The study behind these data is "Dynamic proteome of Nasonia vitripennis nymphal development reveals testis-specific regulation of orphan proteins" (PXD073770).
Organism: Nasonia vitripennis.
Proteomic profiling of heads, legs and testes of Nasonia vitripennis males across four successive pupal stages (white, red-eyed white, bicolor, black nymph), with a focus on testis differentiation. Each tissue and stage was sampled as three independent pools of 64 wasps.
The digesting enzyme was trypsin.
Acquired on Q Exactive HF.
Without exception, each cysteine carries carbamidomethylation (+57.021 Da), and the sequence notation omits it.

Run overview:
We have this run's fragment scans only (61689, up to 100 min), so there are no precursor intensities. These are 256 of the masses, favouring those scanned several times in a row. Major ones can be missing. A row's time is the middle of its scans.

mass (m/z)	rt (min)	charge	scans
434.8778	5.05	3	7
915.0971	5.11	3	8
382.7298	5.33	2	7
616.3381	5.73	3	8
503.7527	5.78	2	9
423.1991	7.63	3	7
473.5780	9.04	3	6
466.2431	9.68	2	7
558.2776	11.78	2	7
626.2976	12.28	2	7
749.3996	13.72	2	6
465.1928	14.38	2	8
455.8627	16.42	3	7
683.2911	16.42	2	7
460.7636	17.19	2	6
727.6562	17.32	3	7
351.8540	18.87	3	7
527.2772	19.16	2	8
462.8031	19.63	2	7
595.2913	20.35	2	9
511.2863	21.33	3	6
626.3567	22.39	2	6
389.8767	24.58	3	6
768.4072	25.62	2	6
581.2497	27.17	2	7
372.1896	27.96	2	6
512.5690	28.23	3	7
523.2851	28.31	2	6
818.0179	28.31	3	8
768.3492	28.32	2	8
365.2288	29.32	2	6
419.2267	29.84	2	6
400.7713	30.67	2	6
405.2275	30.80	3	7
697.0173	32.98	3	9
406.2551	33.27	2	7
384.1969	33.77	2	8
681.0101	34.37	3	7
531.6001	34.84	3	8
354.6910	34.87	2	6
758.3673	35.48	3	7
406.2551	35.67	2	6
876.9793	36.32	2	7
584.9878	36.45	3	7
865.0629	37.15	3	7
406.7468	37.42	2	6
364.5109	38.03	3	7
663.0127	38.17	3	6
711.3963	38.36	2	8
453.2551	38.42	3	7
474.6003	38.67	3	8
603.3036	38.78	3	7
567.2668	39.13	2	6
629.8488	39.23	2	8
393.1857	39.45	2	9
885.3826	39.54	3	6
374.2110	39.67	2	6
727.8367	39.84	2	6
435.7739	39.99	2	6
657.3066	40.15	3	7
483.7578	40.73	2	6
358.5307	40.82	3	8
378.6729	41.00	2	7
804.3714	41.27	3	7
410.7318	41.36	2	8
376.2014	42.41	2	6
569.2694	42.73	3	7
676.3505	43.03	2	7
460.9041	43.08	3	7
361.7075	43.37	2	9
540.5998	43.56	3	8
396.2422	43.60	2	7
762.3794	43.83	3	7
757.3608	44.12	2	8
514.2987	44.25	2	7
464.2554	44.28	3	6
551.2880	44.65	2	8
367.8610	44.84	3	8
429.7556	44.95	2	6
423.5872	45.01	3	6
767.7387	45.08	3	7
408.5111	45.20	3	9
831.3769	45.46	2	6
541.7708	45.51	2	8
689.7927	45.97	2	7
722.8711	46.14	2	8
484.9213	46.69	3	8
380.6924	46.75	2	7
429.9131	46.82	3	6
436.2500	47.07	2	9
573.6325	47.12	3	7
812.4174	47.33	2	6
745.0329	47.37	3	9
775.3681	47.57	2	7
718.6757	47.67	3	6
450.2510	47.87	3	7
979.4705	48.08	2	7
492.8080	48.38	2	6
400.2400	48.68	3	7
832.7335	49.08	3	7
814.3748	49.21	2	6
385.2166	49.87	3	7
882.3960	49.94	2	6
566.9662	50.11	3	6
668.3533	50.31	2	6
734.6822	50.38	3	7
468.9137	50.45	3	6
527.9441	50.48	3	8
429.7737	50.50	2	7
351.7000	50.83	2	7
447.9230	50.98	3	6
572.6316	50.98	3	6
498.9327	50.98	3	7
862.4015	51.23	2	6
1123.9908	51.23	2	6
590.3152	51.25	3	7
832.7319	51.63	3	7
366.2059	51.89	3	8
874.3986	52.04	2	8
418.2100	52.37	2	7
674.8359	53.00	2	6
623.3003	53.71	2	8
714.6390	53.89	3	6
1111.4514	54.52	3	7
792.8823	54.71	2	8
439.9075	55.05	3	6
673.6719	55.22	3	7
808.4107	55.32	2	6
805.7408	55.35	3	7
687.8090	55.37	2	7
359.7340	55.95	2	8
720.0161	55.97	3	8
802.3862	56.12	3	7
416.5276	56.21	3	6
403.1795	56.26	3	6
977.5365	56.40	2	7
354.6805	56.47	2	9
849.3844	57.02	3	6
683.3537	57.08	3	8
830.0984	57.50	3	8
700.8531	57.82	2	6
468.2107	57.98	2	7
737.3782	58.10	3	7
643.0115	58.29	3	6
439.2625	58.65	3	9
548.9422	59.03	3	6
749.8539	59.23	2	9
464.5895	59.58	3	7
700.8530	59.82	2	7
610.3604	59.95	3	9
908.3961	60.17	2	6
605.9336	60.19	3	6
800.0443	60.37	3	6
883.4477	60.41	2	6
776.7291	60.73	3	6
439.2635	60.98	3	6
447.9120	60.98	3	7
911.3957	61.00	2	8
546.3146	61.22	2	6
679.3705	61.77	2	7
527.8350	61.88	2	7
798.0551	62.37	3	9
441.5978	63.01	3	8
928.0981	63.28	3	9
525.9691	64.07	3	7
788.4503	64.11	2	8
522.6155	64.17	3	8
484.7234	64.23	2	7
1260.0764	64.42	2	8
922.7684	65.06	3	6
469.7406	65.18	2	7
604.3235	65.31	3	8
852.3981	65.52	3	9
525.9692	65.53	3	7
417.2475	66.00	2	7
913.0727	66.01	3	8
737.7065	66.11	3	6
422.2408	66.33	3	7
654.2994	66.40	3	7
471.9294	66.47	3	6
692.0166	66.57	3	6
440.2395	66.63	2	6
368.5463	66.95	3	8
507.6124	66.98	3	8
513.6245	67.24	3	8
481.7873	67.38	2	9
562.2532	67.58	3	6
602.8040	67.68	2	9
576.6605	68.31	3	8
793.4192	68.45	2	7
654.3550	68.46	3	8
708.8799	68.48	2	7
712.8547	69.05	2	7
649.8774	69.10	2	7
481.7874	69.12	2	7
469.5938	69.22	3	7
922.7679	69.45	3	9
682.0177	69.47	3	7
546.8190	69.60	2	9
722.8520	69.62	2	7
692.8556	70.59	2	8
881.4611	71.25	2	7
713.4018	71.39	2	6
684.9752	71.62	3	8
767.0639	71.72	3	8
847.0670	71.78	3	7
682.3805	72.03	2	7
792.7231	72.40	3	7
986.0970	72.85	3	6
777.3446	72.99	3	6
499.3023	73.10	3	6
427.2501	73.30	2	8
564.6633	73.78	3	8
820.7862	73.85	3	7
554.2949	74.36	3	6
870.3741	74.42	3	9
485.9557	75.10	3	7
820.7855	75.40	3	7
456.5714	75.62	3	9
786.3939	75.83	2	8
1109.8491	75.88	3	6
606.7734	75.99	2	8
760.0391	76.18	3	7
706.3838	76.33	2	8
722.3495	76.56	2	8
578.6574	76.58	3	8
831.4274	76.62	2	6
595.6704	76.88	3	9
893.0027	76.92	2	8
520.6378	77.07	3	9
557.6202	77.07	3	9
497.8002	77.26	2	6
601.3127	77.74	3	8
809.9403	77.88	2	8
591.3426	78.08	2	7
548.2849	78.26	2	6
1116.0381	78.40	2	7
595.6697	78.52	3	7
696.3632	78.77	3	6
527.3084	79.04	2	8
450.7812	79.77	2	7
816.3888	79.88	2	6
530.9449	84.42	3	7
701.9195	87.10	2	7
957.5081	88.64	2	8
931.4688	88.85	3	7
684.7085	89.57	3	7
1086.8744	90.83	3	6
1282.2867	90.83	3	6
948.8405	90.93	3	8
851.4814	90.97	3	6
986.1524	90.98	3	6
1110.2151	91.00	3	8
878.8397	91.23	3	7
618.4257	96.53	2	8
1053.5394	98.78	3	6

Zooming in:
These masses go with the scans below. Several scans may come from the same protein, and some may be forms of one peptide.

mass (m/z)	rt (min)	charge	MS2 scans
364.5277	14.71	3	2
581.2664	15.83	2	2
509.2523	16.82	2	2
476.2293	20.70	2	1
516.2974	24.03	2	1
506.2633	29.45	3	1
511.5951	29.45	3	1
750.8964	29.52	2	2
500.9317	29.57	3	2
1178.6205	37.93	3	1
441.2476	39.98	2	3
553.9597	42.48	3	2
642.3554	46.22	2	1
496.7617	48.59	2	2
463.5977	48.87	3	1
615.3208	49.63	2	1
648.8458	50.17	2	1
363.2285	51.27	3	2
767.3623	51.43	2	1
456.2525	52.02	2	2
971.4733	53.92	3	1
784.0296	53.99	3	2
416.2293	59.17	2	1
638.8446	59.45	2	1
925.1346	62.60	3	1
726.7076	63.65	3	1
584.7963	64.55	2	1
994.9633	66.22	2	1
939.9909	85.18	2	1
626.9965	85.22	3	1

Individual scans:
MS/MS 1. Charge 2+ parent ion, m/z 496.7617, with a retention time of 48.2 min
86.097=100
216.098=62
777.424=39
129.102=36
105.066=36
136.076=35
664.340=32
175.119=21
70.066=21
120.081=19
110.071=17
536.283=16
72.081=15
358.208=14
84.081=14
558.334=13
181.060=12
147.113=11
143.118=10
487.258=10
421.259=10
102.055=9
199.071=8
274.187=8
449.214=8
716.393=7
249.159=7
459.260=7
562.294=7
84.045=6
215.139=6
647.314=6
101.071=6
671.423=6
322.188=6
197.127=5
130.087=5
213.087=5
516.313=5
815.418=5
ID: SQIQDVFR
ID confidence: high
Other candidates: none found
Protein: AP-2 complex subunit alpha (A0A7M7Q9L9)
Marked peaks: 86.10 [L/I immonium], 216.10 [b2], 777.42 [y6], 664.34 [y5], 175.12 [y1], 120.08 [F immonium], 536.28 [y4], 72.08 [V immonium], 421.26 [y3], 199.07 [b2-NH3], 84.05 [Q-NH3 immonium], 647.31 [y5-NH3], 101.07 [Q immonium], 322.19 [y2]

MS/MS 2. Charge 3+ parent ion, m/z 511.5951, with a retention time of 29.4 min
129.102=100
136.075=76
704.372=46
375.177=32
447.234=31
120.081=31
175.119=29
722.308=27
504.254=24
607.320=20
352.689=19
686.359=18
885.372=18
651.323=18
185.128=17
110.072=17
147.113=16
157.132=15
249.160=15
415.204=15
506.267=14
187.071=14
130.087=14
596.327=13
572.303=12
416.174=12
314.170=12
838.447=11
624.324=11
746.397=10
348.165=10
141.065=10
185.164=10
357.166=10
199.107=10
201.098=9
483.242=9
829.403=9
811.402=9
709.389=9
ID: ADVKGDKDPTLW[Dioxidation]R
ID confidence: fairly high
Other candidates: none found
Protein: Nucleolin-like (A0A7M7QGE7)
Marked peaks: 704.37 [y5], 375.18 [y2-H2O], 175.12 [y1], 607.32 [y4], 352.69 [y5++], 686.36 [y5-H2O], 415.20 [b8++], 506.27 [y3], 187.07 [b2], 416.17 [int(GDKD)], 624.32 [y10++], 199.11 [b4-NH3++], 829.40 [b8], 811.40 [b8-H2O]

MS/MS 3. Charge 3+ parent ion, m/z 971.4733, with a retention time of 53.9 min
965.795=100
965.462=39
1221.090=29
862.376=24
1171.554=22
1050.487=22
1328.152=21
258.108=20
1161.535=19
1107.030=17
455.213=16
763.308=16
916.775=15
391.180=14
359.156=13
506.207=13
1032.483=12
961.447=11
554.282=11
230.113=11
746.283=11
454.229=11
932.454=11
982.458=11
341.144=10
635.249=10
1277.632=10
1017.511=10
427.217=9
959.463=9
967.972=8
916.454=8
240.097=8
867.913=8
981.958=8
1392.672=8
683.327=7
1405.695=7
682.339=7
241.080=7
ID: QETIVELHLDTEQSKEAVVQEDKDE
ID confidence: high
Other candidates: none found
Protein: Nucleolin-like (A0A7M7QGE7)
Marked peaks: 965.80 [parent-NH3+++], 965.46 [parent-H2O+++], 1221.09 [y21++], 862.38 [y7], 1171.55 [y20++], 1050.49 [y18++], 1328.15 [y23++], 258.11 [b2], 1161.54 [y10], 1107.03 [y19++], 455.21 [b4-NH3], 763.31 [y6], 391.18 [y3], 359.16 [b3], 506.21 [y4], 1032.48 [y9], 961.45 [y8], 554.28 [b5-NH3], 230.11 [a2], 746.28 [y6-NH3], 454.23 [b4-H2O], 932.45 [b16-NH3++], 982.46 [y17++ isotope], 341.14 [b3-H2O], 635.25 [y5], 1277.63 [y22++], 1017.51 [b18-NH3++], 967.97 [b17-NH3++], 240.10 [b2-H2O], 981.96 [y17++], 1392.67 [y24++], 683.33 [b6-NH3], 682.34 [b6-H2O], 241.08 [b2-NH3]

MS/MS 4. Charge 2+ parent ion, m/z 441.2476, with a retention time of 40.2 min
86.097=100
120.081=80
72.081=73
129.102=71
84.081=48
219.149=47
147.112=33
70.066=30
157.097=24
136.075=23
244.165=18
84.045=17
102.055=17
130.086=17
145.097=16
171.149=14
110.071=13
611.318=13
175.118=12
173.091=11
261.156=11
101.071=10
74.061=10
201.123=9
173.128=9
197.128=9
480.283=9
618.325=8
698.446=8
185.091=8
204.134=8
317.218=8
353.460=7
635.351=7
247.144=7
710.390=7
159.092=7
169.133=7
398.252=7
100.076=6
ID: FVQFVNK
ID confidence: fairly high
Other candidates: none found
Protein: Fumarylacetoacetase-like C-terminal domain-containing protein (A0A7M7LK11)
Marked peaks: 120.08 [F immonium], 72.08 [V immonium], 129.10 [y1-H2O], 84.08 [K-NH3 immonium], 219.15 [a2], 147.11 [y1], 84.05 [Q-NH3 immonium], 130.09 [y1-NH3], 261.16 [y2], 101.07 [Q immonium], 618.33 [y5-NH3], 635.35 [y5], 247.14 [b2]

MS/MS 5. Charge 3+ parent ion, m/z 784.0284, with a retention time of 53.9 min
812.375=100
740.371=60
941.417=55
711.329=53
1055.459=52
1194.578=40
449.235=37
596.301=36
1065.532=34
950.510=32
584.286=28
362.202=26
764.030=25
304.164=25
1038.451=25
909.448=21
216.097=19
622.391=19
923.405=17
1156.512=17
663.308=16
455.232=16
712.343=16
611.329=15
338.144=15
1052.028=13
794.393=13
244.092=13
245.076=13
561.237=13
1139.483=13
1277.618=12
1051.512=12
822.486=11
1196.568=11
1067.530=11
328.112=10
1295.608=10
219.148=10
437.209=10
ID: GVFVAHEPLDETNETDFSSQK
ID confidence: fairly high
Other candidates: none found
Protein: Anamorsin homolog (A0A7M7G549)
Marked peaks: 812.38 [y7], 740.37 [b7], 941.42 [y8], 711.33 [y6], 1055.46 [y9], 1194.58 [b11], 449.24 [y4], 596.30 [y5], 1065.53 [b10], 950.51 [b9], 362.20 [y3], 304.16 [b3], 1038.45 [b19++], 216.10 [int(TN)], 923.41 [y8-H2O], 1156.51 [y10], 611.33 [b6], 338.14 [int(AHE)], 244.09 [int(NE)], 245.08 [int(DE)], 1139.48 [y10-NH3], 1277.62 [b12-H2O], 437.21 [int(VAHE)]

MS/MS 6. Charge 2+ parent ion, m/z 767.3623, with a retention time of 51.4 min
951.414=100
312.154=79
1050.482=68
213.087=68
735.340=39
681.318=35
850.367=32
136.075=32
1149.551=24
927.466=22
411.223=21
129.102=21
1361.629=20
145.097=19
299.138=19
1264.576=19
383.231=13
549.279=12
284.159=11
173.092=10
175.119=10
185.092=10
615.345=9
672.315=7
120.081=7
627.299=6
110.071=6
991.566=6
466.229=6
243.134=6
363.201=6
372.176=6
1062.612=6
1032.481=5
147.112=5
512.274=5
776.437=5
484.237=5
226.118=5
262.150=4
ID: TAPDVVTDGEWTSR
ID confidence: high
Other candidates: none found
Protein: AP-2 complex subunit alpha (A0A7M7Q9L9)
Marked peaks: 951.41 [y8], 312.15 [int(PDV)], 1050.48 [y9], 213.09 [int(PD)], 735.34 [y6], 681.32 [y12++], 850.37 [y7], 1149.55 [y10], 411.22 [int(PDVV)], 1361.63 [y12], 145.10 [a2], 1264.58 [y11], 549.28 [y4], 173.09 [b2], 175.12 [y1], 185.09 [int(PD-CO)], 672.32 [y12-H2O++], 627.30 [int(PDVVTD)], 466.23 [b5-H2O], 363.20 [y3], 1032.48 [y9-H2O], 484.24 [b5], 262.15 [y2]

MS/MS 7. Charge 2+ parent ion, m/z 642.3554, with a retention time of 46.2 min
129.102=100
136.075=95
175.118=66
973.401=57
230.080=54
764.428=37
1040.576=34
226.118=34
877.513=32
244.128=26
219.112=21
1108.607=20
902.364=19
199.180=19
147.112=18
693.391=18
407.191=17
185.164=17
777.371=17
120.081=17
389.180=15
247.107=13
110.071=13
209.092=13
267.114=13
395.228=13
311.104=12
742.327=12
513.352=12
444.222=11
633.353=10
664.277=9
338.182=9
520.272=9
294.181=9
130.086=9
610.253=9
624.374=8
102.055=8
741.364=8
ID: DKYLAAQVTFK
ID confidence: high
Other candidates: none found
Protein: Nucleolin-like (A0A7M7QGE7)
Marked peaks: 129.10 [y1-H2O], 136.08 [Y immonium], 764.43 [y7], 1040.58 [y9], 226.12 [b2-H2O], 877.51 [y8], 244.13 [b2], 147.11 [y1], 693.39 [y6], 407.19 [b3], 120.08 [F immonium], 389.18 [b3-H2O], 395.23 [y3], 520.27 [b4], 294.18 [y2], 130.09 [y1-NH3]

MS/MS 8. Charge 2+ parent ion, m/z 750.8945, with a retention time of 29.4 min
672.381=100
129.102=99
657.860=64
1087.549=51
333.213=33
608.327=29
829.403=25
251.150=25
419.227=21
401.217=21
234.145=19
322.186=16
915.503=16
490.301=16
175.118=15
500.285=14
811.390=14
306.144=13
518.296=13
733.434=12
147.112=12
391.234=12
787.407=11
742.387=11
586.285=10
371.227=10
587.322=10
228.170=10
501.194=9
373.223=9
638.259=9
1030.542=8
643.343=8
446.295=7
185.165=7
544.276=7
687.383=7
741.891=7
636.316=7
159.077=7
Relative to scan 2, the neutral mass is about 31.99 Da lighter. Recurring here: that scan's b8 and y1. Shifted by that mass, divided by the ion's charge: scan 2's y5 to 672.38, y10++ to 608.33.
ID: ADVKGDKDPTLWR
ID confidence: high
Other candidates: none found
Protein: Nucleolin-like (A0A7M7QGE7)
Marked peaks: 672.38 [y5], 657.86 [y11++], 1087.55 [y9], 608.33 [y10++], 829.40 [b8], 401.22 [int(TLW)], 915.50 [y7], 175.12 [y1], 811.39 [b8-H2O], 787.41 [y6], 742.39 [parent-H2O++ isotope], 586.29 [b6], 228.17 [int(VK)], 544.28 [y9++], 741.89 [parent-H2O++], 159.08 [a2]

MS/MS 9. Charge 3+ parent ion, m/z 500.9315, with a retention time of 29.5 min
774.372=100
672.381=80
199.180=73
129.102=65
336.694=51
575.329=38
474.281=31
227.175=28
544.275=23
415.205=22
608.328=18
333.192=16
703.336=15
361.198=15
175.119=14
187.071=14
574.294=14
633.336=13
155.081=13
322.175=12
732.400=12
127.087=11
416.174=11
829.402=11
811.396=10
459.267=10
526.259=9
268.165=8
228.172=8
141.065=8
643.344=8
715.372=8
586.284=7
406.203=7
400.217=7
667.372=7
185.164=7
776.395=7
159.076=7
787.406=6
Same neutral mass as scan 8, at another charge and at about the same time. Shared peaks include scan 8's b6, b8, y1, y5, y6, y9++ and y10++.
ID: ADVKGDKDPTLWR
ID confidence: high
Other candidates: none found
Protein: Nucleolin-like (A0A7M7QGE7)
Marked peaks: 672.38 [y5], 336.69 [y5++], 575.33 [y4], 474.28 [y3], 544.28 [y9++], 415.21 [b8++], 608.33 [y10++], 361.20 [y2], 175.12 [y1], 187.07 [b2], 416.17 [int(GDKD)], 829.40 [b8], 811.40 [b8-H2O], 228.17 [int(VK)], 715.37 [y12++], 586.28 [b6], 406.20 [b8-H2O++], 400.22 [int(DVKG)], 159.08 [a2], 787.41 [y6]
Apparently also in the isolation window: LIAEDVQGR (2+), giving 227.18 [b2], 459.27 [y4], 574.29 [y5], 703.34 [y6], 774.37 [y7]

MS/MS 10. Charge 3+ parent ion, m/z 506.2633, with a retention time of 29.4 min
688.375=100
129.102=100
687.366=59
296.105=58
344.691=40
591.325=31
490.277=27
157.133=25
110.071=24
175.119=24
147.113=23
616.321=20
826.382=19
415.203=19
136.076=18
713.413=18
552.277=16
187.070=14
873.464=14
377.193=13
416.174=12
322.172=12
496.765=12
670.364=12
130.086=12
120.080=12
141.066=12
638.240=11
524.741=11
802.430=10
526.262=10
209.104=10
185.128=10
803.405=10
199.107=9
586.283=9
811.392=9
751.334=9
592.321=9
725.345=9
Against scan 8, the neutral mass is about 15.99 Da heavier. The peaks in common include that scan's b6 and y1. Moved by the same mass, divided by the ion's charge: that scan's y5 to 688.38, y6 to 803.41, y9++ to 552.28, y10++ to 616.32.
ID: ADVKGDKDPTLW[Oxidation]R
ID confidence: fairly high
Other candidates: none found
Protein: Nucleolin-like (A0A7M7QGE7)
Marked peaks: 688.38 [y5], 344.69 [y5++], 591.33 [y4], 490.28 [y3], 175.12 [y1], 616.32 [y10++], 415.20 [b8++], 552.28 [y9++], 187.07 [b2], 377.19 [y2], 416.17 [int(GDKD)], 670.36 [y5-H2O], 803.41 [y6], 199.11 [b4-NH3++], 586.28 [b6], 811.39 [b8-H2O]

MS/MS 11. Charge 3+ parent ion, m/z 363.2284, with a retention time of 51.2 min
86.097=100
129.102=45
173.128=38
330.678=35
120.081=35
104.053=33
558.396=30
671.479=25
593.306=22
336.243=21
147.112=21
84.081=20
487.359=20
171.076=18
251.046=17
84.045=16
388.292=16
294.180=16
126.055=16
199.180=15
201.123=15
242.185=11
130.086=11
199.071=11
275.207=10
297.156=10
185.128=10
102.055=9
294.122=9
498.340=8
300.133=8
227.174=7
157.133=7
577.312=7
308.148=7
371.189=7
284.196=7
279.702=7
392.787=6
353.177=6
ID: ESSILAVLKK
ID confidence: high
Other candidates: none found
Protein: AP-2 complex subunit alpha (A0A7M7Q9L9)
Marked peaks: 86.10 [L/I immonium], 129.10 [y1-H2O], 558.40 [y5], 671.48 [y6], 336.24 [y6++], 147.11 [y1], 84.08 [K-NH3 immonium], 487.36 [y4], 84.05 [E-H2O immonium], 388.29 [y3], 130.09 [y1-NH3], 199.07 [b2-H2O], 275.21 [y2], 102.06 [a1], 284.20 [int(LAV)], 279.70 [y5++], 392.79 [y7++]

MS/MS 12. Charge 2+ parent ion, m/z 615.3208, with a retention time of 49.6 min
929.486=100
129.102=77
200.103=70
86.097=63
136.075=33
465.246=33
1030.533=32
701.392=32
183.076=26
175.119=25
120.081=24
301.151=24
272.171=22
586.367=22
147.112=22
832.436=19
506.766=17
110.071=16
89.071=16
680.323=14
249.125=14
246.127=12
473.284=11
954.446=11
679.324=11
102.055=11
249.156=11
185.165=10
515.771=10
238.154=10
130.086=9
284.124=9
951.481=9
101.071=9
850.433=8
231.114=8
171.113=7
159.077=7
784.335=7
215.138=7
ID: AQTPMDLAQVR
ID confidence: high
Other candidates: none found
Protein: AP-2 complex subunit alpha (A0A7M7Q9L9)
Marked peaks: 929.49 [y8], 200.10 [b2], 86.10 [L/I immonium], 465.25 [y8++], 1030.53 [y9], 701.39 [y6], 183.08 [b2-NH3], 175.12 [y1], 301.15 [b3], 586.37 [y5], 832.44 [y7], 506.77 [y9-H2O++], 473.28 [y4], 515.77 [y9++], 284.12 [b3-NH3], 101.07 [Q immonium]

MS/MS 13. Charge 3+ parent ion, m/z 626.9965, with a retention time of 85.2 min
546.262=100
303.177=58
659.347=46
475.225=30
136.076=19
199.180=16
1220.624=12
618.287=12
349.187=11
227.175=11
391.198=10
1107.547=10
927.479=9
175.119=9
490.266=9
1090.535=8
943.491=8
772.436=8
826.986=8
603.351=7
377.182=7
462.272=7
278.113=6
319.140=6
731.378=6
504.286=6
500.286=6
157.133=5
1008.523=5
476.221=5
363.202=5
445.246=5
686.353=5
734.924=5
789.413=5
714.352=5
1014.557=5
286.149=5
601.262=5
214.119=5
ID: VGGYILGEFGNLIAGDQR
ID confidence: high
Other candidates: none found
Protein: AP-2 complex subunit alpha (A0A7M7Q9L9)
Marked peaks: 546.26 [y5], 303.18 [y2], 659.35 [y6], 475.23 [y4], 136.08 [Y immonium], 199.18 [int(IL-CO)], 1220.62 [b12], 349.19 [a4], 227.18 [int(IL)], 391.20 [int(GGYI)], 1107.55 [b11], 175.12 [y1], 490.27 [b5], 943.49 [y9], 772.44 [y7], 603.35 [b6], 377.18 [b4], 462.27 [a5], 278.11 [int(GGY)], 319.14 [int(FGN)], 686.35 [y13-H2O++], 789.41 [b8], 286.15 [y2-NH3], 214.12 [b3]

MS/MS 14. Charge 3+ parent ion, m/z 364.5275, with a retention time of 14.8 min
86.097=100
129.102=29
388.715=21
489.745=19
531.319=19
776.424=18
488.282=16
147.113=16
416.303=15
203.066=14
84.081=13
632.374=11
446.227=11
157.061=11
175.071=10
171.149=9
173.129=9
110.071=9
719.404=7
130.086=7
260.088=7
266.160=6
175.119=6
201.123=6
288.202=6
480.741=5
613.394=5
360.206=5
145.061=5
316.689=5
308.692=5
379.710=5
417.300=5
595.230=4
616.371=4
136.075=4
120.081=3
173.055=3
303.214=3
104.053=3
ID: no reliable match

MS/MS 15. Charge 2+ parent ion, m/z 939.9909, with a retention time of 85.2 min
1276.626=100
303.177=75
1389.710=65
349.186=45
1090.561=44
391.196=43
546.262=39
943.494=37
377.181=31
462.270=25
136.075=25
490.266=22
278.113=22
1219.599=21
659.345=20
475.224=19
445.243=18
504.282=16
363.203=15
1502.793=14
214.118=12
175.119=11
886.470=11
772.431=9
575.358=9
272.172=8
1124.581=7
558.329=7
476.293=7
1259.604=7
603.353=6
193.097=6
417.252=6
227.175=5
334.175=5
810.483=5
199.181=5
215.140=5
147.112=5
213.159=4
Same neutral mass as scan 13, in a different charge state and at about the same time. Shared peaks include scan 13's b6, y1, y2, y4, y5, y6, y7 and y9.
ID: VGGYILGEFGNLIAGDQR
ID confidence: high
Other candidates: none found
Protein: AP-2 complex subunit alpha (A0A7M7Q9L9)
Marked peaks: 1276.63 [y12], 303.18 [y2], 1389.71 [y13], 349.19 [a4], 1090.56 [y10], 391.20 [int(GGYI)], 546.26 [y5], 943.49 [y9], 377.18 [b4], 462.27 [a5], 136.08 [Y immonium], 490.27 [b5], 278.11 [int(GGY)], 1219.60 [y11], 659.35 [y6], 475.22 [y4], 1502.79 [y14], 214.12 [b3], 175.12 [y1], 886.47 [y8], 772.43 [y7], 575.36 [a6], 1259.60 [y12-NH3], 603.35 [b6], 227.18 [int(IL)], 334.18 [int(GYI)], 199.18 [int(IL-CO)]

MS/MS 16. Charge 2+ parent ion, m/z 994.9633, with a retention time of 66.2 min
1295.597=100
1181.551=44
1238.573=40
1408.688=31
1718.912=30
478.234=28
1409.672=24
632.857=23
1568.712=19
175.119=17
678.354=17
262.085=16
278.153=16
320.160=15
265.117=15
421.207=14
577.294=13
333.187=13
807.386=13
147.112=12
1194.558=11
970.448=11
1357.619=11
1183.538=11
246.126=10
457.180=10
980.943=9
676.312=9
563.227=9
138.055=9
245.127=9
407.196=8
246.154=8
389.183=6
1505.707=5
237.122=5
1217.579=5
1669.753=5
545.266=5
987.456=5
ID: GVYTCLGGPNYETVAEMK
ID confidence: high
Other candidates: none found
Protein: Purine nucleoside phosphorylase (100121298, A0A7M7G6W3)
Marked peaks: 1295.60 [y12], 1181.55 [y10], 1238.57 [y11], 1408.69 [y13], 478.23 [y4], 1568.71 [y14], 678.35 [y6], 262.09 [int(TC)], 278.15 [y2], 320.16 [b3], 265.12 [int(YT)], 421.21 [b4], 577.29 [y5], 807.39 [y7], 147.11 [y1], 970.45 [y8], 676.31 [b6-H2O], 563.23 [b5-H2O], 407.20 [y3], 389.18 [y3-H2O], 237.12 [int(YT-CO)], 1669.75 [y15]

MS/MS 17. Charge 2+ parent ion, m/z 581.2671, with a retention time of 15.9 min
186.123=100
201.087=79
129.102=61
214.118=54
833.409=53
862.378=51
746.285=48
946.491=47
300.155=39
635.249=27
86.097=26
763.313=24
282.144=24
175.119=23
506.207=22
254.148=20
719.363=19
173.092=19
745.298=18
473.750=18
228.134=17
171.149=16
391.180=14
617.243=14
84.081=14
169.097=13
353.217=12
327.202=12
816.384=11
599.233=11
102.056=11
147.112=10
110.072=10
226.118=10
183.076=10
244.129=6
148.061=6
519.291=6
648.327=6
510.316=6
Against scan 3, the neutral mass is about 1750.88 Da lighter. The peaks in common include scan 3's y3, y4, y5, y6 and y7.
ID: EAVVQEDKDE
ID confidence: high
Other candidates: none found
Protein: Nucleolin-like (A0A7M7QGE7)
Marked peaks: 201.09 [b2], 862.38 [y7], 746.29 [y6-NH3], 300.16 [b3], 635.25 [y5], 763.31 [y6], 282.14 [b3-H2O], 506.21 [y4], 173.09 [a2], 745.30 [y6-H2O], 228.13 [int(VQ)], 391.18 [y3], 617.24 [y5-H2O], 84.08 [K-NH3 immonium], 102.06 [a1], 183.08 [b2-H2O], 244.13 [int(DK)], 148.06 [y1]
Apparently also in the isolation window: NVLNAEEKSR (2+), giving 175.12 [y1], 214.12 [b2], 327.20 [b3], 519.29 [y4], 648.33 [y5], 719.36 [y6], 833.41 [y7], 946.49 [y8]

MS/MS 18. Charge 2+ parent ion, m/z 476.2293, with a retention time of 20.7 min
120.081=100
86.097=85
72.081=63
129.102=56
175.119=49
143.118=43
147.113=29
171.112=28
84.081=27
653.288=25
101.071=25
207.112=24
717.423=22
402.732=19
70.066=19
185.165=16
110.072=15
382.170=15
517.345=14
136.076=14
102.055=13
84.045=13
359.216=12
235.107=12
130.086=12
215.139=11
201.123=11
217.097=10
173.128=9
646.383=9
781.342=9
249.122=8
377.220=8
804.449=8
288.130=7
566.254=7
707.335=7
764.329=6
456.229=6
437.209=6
ID: VAQSEFDR
ID confidence: high
Other candidates: none found
Protein: Endophilin-B1 (A0A7M7QF17)
Marked peaks: 120.08 [F immonium], 72.08 [V immonium], 175.12 [y1], 143.12 [a2], 171.11 [b2], 653.29 [y5], 101.07 [Q immonium], 382.17 [y6-H2O++], 102.06 [E immonium], 84.05 [E-H2O immonium], 781.34 [y6], 566.25 [y4], 764.33 [y6-NH3], 437.21 [y3]

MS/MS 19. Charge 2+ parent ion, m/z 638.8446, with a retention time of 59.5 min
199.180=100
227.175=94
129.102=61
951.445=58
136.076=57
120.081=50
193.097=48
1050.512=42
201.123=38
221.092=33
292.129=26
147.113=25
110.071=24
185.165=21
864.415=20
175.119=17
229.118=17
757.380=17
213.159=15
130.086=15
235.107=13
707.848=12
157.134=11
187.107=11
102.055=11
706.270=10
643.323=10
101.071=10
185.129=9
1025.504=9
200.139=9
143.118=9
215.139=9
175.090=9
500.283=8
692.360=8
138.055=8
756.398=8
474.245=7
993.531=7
ID: LLVSGDTMDVVK
ID confidence: fairly high
Other candidates: none found
Protein: AP-2 complex subunit alpha (A0A7M7Q9L9)
Marked peaks: 199.18 [a2], 227.18 [b2], 129.10 [y1-H2O], 951.45 [y9], 1050.51 [y10], 147.11 [y1], 864.42 [y8], 130.09 [y1-NH3], 692.36 [y6]

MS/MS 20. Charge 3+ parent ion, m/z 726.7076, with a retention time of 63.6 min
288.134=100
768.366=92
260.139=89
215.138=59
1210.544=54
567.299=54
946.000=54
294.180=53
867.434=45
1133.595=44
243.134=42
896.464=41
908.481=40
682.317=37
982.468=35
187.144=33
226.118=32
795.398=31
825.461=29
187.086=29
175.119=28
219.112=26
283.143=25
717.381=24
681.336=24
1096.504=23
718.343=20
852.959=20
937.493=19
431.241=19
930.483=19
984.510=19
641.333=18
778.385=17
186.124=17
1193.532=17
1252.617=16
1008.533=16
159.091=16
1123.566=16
ID: TWVNGQLKQDGNTSELIFK
ID confidence: fairly high
Other candidates: none found
Protein: Fumarylacetoacetase-like C-terminal domain-containing protein (A0A7M7LK11)
Marked peaks: 288.13 [b2], 260.14 [a2], 946.00 [y17++], 294.18 [y2], 896.46 [y16++], 937.49 [y17-NH3++], 1008.53 [y9], 159.09 [W immonium], 1123.57 [y10]
Apparently also in the isolation window: AFTPQLIDTYQR (2+), giving 175.12 [y1], 219.11 [b2], 682.32 [y5], 795.40 [y6], 908.48 [y7], 1133.60 [y9]

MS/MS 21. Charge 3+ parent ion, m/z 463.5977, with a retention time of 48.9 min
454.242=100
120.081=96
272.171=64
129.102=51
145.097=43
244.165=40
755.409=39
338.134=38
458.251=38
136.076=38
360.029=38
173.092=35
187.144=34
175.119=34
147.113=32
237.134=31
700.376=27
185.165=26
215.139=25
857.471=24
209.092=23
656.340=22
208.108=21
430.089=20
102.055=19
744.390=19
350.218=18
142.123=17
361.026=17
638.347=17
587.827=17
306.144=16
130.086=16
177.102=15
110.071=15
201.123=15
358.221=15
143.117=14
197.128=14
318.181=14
ID: LTGFLLQDKEPK
ID confidence: high
Other candidates: none found
Protein: Anamorsin homolog (A0A7M7G549)
Marked peaks: 120.08 [F immonium], 129.10 [y1-H2O], 244.17 [y2], 187.14 [a2], 147.11 [y1], 215.14 [b2], 857.47 [y7], 102.06 [E immonium], 744.39 [y6], 638.35 [y11++], 587.83 [y10++], 306.14 [int(TGF)], 130.09 [y1-NH3], 197.13 [b2-H2O], 318.18 [int(GFL)]

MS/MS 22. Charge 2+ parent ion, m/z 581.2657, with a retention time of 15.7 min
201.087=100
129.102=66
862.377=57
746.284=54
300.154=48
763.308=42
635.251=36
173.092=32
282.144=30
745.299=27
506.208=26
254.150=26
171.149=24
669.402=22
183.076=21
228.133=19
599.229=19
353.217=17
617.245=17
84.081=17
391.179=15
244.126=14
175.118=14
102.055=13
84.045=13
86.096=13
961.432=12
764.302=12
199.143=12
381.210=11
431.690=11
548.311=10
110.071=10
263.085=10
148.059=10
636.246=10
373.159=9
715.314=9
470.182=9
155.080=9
The same precursor as scan 17 and at about the same time. Shared peaks include that scan's b2, b3, y1, y3, y4, y5, y6 and y7.
ID: EAVVQEDKDE
ID confidence: high
Other candidates: none found
Protein: Nucleolin-like (A0A7M7QGE7)
Marked peaks: 201.09 [b2], 862.38 [y7], 746.28 [y6-NH3], 300.15 [b3], 763.31 [y6], 635.25 [y5], 173.09 [a2], 282.14 [b3-H2O], 745.30 [y6-H2O], 506.21 [y4], 171.15 [int(VV-CO)], 183.08 [b2-H2O], 228.13 [int(VQ)], 617.25 [y5-H2O], 84.08 [K-NH3 immonium], 391.18 [y3], 244.13 [int(DK)], 102.06 [a1], 84.05 [E-H2O immonium], 961.43 [y8], 199.14 [int(VV)], 381.21 [b4-H2O], 431.69 [y7++], 263.09 [y2], 148.06 [y1], 373.16 [y6-H2O++]

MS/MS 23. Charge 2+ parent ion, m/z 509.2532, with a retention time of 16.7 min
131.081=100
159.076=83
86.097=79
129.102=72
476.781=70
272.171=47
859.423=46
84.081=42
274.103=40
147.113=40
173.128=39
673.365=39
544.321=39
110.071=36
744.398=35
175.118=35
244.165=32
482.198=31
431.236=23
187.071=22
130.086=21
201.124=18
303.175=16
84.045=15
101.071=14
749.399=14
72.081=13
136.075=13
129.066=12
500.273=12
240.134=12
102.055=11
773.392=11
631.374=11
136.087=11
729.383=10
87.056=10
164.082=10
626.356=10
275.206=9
ID: SADAELQQR
ID confidence: high
Other candidates: none found
Protein: AP-2 complex subunit alpha (A0A7M7Q9L9)
Marked peaks: 131.08 [a2], 159.08 [b2], 86.10 [L/I immonium], 859.42 [y7], 274.10 [b3], 673.37 [y5], 544.32 [y4], 744.40 [y6], 175.12 [y1], 431.24 [y3], 187.07 [int(AD)], 303.18 [y2], 84.05 [E-H2O immonium], 101.07 [Q immonium], 102.06 [E immonium]

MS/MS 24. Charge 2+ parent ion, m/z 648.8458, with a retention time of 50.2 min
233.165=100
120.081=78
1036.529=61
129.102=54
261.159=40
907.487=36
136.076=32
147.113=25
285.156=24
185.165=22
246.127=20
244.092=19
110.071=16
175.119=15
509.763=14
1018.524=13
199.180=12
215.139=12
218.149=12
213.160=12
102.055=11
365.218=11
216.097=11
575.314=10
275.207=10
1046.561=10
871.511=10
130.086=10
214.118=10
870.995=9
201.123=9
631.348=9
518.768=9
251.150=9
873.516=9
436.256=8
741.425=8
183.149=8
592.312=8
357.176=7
ID: FLEGGEEFLKK
ID confidence: high
Other candidates: none found
Protein: Fumarylacetoacetase-like C-terminal domain-containing protein (A0A7M7LK11)
Marked peaks: 233.17 [a2], 120.08 [F immonium], 1036.53 [y9], 129.10 [y1-H2O], 261.16 [b2], 907.49 [y8], 147.11 [y1], 244.09 [int(EGG)], 509.76 [y9-H2O++], 1018.52 [y9-H2O], 102.06 [E immonium], 575.31 [y10++], 275.21 [y2], 130.09 [y1-NH3], 518.77 [y9++], 357.18 [int(LEGG)]

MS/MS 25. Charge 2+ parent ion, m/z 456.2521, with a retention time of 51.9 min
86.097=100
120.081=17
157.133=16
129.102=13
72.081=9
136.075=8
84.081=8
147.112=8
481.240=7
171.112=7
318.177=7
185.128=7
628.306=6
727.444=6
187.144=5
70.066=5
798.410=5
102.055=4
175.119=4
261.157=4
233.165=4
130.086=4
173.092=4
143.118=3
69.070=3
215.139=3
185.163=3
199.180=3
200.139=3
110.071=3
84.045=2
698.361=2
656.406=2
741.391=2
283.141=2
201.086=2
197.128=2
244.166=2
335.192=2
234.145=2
ID: IGLFYGNK
ID confidence: high
Other candidates: none found
Protein: AP-2 complex subunit alpha (A0A7M7Q9L9)
Marked peaks: 86.10 [L/I immonium], 120.08 [F immonium], 129.10 [y1-H2O], 136.08 [Y immonium], 84.08 [K-NH3 immonium], 147.11 [y1], 481.24 [y4], 171.11 [b2], 318.18 [y3], 628.31 [y5], 798.41 [y7], 261.16 [y2], 130.09 [y1-NH3], 143.12 [a2], 741.39 [y6]

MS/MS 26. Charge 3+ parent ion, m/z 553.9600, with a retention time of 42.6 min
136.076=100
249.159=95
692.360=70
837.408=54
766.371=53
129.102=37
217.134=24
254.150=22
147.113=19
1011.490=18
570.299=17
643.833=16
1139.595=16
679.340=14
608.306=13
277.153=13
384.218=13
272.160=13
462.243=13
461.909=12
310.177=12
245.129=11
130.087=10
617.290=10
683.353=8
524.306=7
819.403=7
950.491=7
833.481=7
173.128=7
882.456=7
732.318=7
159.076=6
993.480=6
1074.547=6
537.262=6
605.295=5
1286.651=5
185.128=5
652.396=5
ID: YLPFKEDDKTLYK
ID confidence: high
Other candidates: none found
Protein: Nucleolin-like (A0A7M7QGE7)
Marked peaks: 136.08 [Y immonium], 249.16 [a2], 692.36 [y11++], 129.10 [y1-H2O], 217.13 [int(PF-CO)], 147.11 [y1], 1011.49 [y8], 570.30 [y9++], 643.83 [y10++], 1139.60 [y9], 277.15 [b2], 384.22 [y6++], 462.24 [y11+++ isotope], 461.91 [y11+++], 310.18 [y2], 245.13 [int(PF)], 130.09 [y1-NH3], 617.29 [int(PFKED)], 683.35 [y11-H2O++], 524.31 [y4], 882.46 [y7], 732.32 [int(PFKEDD)], 993.48 [y8-H2O], 1286.65 [y10], 652.40 [y5]
Apparently also in the isolation window: ASIASAADQFK (2+), giving 159.08 [b2], 272.16 [b3], 537.26 [y4], 608.31 [y5], 679.34 [y6], 766.37 [y7], 837.41 [y8], 950.49 [y9]

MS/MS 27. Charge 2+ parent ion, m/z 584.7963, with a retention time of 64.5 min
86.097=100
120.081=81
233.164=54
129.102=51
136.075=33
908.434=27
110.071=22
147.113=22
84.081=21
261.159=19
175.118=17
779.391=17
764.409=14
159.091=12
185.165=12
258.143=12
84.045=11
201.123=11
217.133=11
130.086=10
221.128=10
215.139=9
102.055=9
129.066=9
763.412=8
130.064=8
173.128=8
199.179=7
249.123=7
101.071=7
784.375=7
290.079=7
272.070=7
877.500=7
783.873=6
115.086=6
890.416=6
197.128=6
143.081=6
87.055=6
Against scan 24, this peptide measures about 128.10 Da lighter. Shared peaks include scan 24's b2 and y1. Shifted by that mass: scan 24's y8 to 779.39 (y7 here), y9 to 908.43 (y8 here).
ID: FLEGGEEFLK
ID confidence: medium
Other candidates: none found
Protein: Fumarylacetoacetase-like C-terminal domain-containing protein (A0A7M7LK11), if the peptide is right
Marked peaks: 86.10 [L/I immonium], 120.08 [F immonium], 233.16 [a2], 129.10 [y1-H2O], 908.43 [y8], 147.11 [y1], 84.08 [K-NH3 immonium], 261.16 [b2], 779.39 [y7], 84.05 [E-H2O immonium], 130.09 [y1-NH3], 102.06 [E immonium], 890.42 [y8-H2O]

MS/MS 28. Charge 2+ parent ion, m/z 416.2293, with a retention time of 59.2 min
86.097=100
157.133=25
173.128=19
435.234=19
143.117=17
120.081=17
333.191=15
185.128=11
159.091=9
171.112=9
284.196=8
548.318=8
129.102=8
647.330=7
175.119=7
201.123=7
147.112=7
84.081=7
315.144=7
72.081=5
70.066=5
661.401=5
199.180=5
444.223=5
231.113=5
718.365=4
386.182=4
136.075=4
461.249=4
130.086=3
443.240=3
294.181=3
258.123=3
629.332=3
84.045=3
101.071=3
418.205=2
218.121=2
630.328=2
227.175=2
ID: unidentified

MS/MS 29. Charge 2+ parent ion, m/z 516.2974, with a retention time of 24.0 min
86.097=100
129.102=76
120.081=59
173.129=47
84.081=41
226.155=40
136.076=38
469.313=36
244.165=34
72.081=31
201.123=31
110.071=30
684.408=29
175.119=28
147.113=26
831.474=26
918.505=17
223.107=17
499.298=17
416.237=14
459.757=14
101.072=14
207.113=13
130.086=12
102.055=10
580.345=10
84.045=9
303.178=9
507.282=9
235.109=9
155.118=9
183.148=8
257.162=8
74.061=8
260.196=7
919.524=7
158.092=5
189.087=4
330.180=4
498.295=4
ID: LSFSQPKPK
ID confidence: high
Other candidates: none found
Protein: Anamorsin homolog (A0A7M7G549)
Marked peaks: 86.10 [L/I immonium], 129.10 [y1-H2O], 120.08 [F immonium], 173.13 [a2], 84.08 [K-NH3 immonium], 226.16 [y2-H2O], 469.31 [y4], 244.17 [y2], 201.12 [b2], 684.41 [y6], 147.11 [y1], 831.47 [y7], 918.51 [y8], 416.24 [y7++], 459.76 [y8++], 101.07 [Q immonium], 207.11 [int(SF-CO)], 130.09 [y1-NH3], 580.35 [y5-NH3], 84.05 [Q-NH3 immonium], 235.11 [int(SF)], 330.18 [b3-H2O]

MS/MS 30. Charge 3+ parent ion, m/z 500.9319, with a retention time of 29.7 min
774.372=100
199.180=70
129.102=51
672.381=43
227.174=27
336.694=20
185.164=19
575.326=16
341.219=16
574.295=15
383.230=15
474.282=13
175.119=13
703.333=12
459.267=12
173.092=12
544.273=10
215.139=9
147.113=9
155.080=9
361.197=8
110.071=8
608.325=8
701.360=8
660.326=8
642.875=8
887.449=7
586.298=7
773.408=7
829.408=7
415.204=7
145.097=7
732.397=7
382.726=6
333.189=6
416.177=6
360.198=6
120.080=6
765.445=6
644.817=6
Same neutral mass as scan 8, in a different charge state and at about the same time. Recurring here: that scan's b8, y1, y5, y9++ and y10++.
ID: ADVKGDKDPTLWR
ID confidence: high
Other candidates: none found
Protein: Nucleolin-like (A0A7M7QGE7)
Marked peaks: 672.38 [y5], 336.69 [y5++], 575.33 [y4], 474.28 [y3], 175.12 [y1], 544.27 [y9++], 361.20 [y2], 608.33 [y10++], 829.41 [b8], 415.20 [b8++], 416.18 [int(GDKD)]
Apparently also in the isolation window: LIAEDVQGR (2+), giving 227.17 [b2], 360.20 [y3], 459.27 [y4], 574.30 [y5], 703.33 [y6], 774.37 [y7], 887.45 [y8]

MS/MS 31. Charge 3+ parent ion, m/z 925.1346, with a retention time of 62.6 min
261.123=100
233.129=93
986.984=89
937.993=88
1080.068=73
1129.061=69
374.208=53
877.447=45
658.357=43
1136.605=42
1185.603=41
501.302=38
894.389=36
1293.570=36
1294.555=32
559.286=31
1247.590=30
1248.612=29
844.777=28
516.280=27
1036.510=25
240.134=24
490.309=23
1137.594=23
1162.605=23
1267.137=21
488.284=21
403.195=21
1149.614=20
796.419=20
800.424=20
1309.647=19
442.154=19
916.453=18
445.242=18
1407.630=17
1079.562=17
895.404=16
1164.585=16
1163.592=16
ID: no peptide assigned

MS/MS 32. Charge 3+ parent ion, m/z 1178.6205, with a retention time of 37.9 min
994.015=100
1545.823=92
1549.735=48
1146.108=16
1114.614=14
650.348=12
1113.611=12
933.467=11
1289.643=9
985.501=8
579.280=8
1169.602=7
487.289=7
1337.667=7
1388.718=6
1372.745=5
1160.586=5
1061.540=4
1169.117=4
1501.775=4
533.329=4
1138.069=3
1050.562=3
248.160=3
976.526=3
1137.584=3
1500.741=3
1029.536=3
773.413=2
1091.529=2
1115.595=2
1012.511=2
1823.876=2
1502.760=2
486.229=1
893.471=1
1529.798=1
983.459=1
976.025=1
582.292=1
ID: none found

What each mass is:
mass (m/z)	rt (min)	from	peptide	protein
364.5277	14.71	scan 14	not assigned	-
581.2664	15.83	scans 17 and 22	EAVVQEDKDE	Nucleolin-like (A0A7M7QGE7)
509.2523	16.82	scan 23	SADAELQQR	AP-2 complex subunit alpha (A0A7M7Q9L9)
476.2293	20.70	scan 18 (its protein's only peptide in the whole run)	VAQSEFDR	Endophilin-B1 (A0A7M7QF17) (rests on one peptide)
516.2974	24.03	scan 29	LSFSQPKPK	Anamorsin homolog (A0A7M7G549)
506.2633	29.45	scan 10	ADVKGDKDPTLW[Oxidation]R	Nucleolin-like (A0A7M7QGE7)
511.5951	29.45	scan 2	ADVKGDKDPTLW[Dioxidation]R	Nucleolin-like (A0A7M7QGE7)
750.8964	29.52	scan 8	ADVKGDKDPTLWR	Nucleolin-like (A0A7M7QGE7)
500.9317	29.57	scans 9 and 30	ADVKGDKDPTLWR	Nucleolin-like (A0A7M7QGE7)
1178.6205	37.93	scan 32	not assigned	-
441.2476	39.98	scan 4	FVQFVNK	Fumarylacetoacetase-like C-terminal domain-containing protein (A0A7M7LK11)
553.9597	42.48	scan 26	YLPFKEDDKTLYK	Nucleolin-like (A0A7M7QGE7)
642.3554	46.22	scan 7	DKYLAAQVTFK	Nucleolin-like (A0A7M7QGE7)
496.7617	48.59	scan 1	SQIQDVFR	AP-2 complex subunit alpha (A0A7M7Q9L9)
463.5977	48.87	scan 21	LTGFLLQDKEPK	Anamorsin homolog (A0A7M7G549)
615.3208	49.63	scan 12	AQTPMDLAQVR	AP-2 complex subunit alpha (A0A7M7Q9L9)
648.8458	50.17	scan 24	FLEGGEEFLKK	Fumarylacetoacetase-like C-terminal domain-containing protein (A0A7M7LK11)
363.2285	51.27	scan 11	ESSILAVLKK	AP-2 complex subunit alpha (A0A7M7Q9L9)
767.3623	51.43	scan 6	TAPDVVTDGEWTSR	AP-2 complex subunit alpha (A0A7M7Q9L9)
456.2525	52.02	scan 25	IGLFYGNK	AP-2 complex subunit alpha (A0A7M7Q9L9)
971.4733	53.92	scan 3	QETIVELHLDTEQSKEAVVQEDKDE	Nucleolin-like (A0A7M7QGE7)
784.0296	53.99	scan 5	GVFVAHEPLDETNETDFSSQK	Anamorsin homolog (A0A7M7G549)
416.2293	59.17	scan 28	not assigned	-
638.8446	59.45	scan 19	LLVSGDTMDVVK	AP-2 complex subunit alpha (A0A7M7Q9L9)
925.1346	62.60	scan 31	not assigned	-
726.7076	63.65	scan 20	TWVNGQLKQDGNTSELIFK	Fumarylacetoacetase-like C-terminal domain-containing protein (A0A7M7LK11)
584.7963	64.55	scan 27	FLEGGEEFLK (uncertain)	Fumarylacetoacetase-like C-terminal domain-containing protein (A0A7M7LK11), if the peptide is right
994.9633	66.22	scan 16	GVYTCLGGPNYETVAEMK	Purine nucleoside phosphorylase (A0A7M7G6W3)
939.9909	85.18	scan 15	VGGYILGEFGNLIAGDQR	AP-2 complex subunit alpha (A0A7M7Q9L9)
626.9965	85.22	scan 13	VGGYILGEFGNLIAGDQR	AP-2 complex subunit alpha (A0A7M7Q9L9)

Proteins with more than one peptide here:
- Scans 1, 6, 11, 12, 13, 15, 19, 23 and 25: 8 peptides of AP-2 complex subunit alpha (A0A7M7Q9L9). These scans cover residues 153-164, 177-190, 499-516, 557-564, 571-579, 609-618, 737-744 and 857-867 of its 939 residues.
- Scans 2, 3, 7, 8, 9, 10, 17, 22, 26 and 30: 5 peptides of Nucleolin-like (A0A7M7QGE7). These scans cover residues 128-140, 150-162, 176-186 and 191-215 of its 215 residues.
- Scans 4, 20 and 24: 3 peptides of Fumarylacetoacetase-like C-terminal domain-containing protein (A0A7M7LK11). These scans cover residues 41-47, 81-91 and 250-268 of its 327 residues. Scan 27 may belong here too.
- Scans 5, 21 and 29: 3 peptides of Anamorsin homolog (A0A7M7G549). These scans cover residues 135-155, 160-171 and 199-207 of its 316 residues.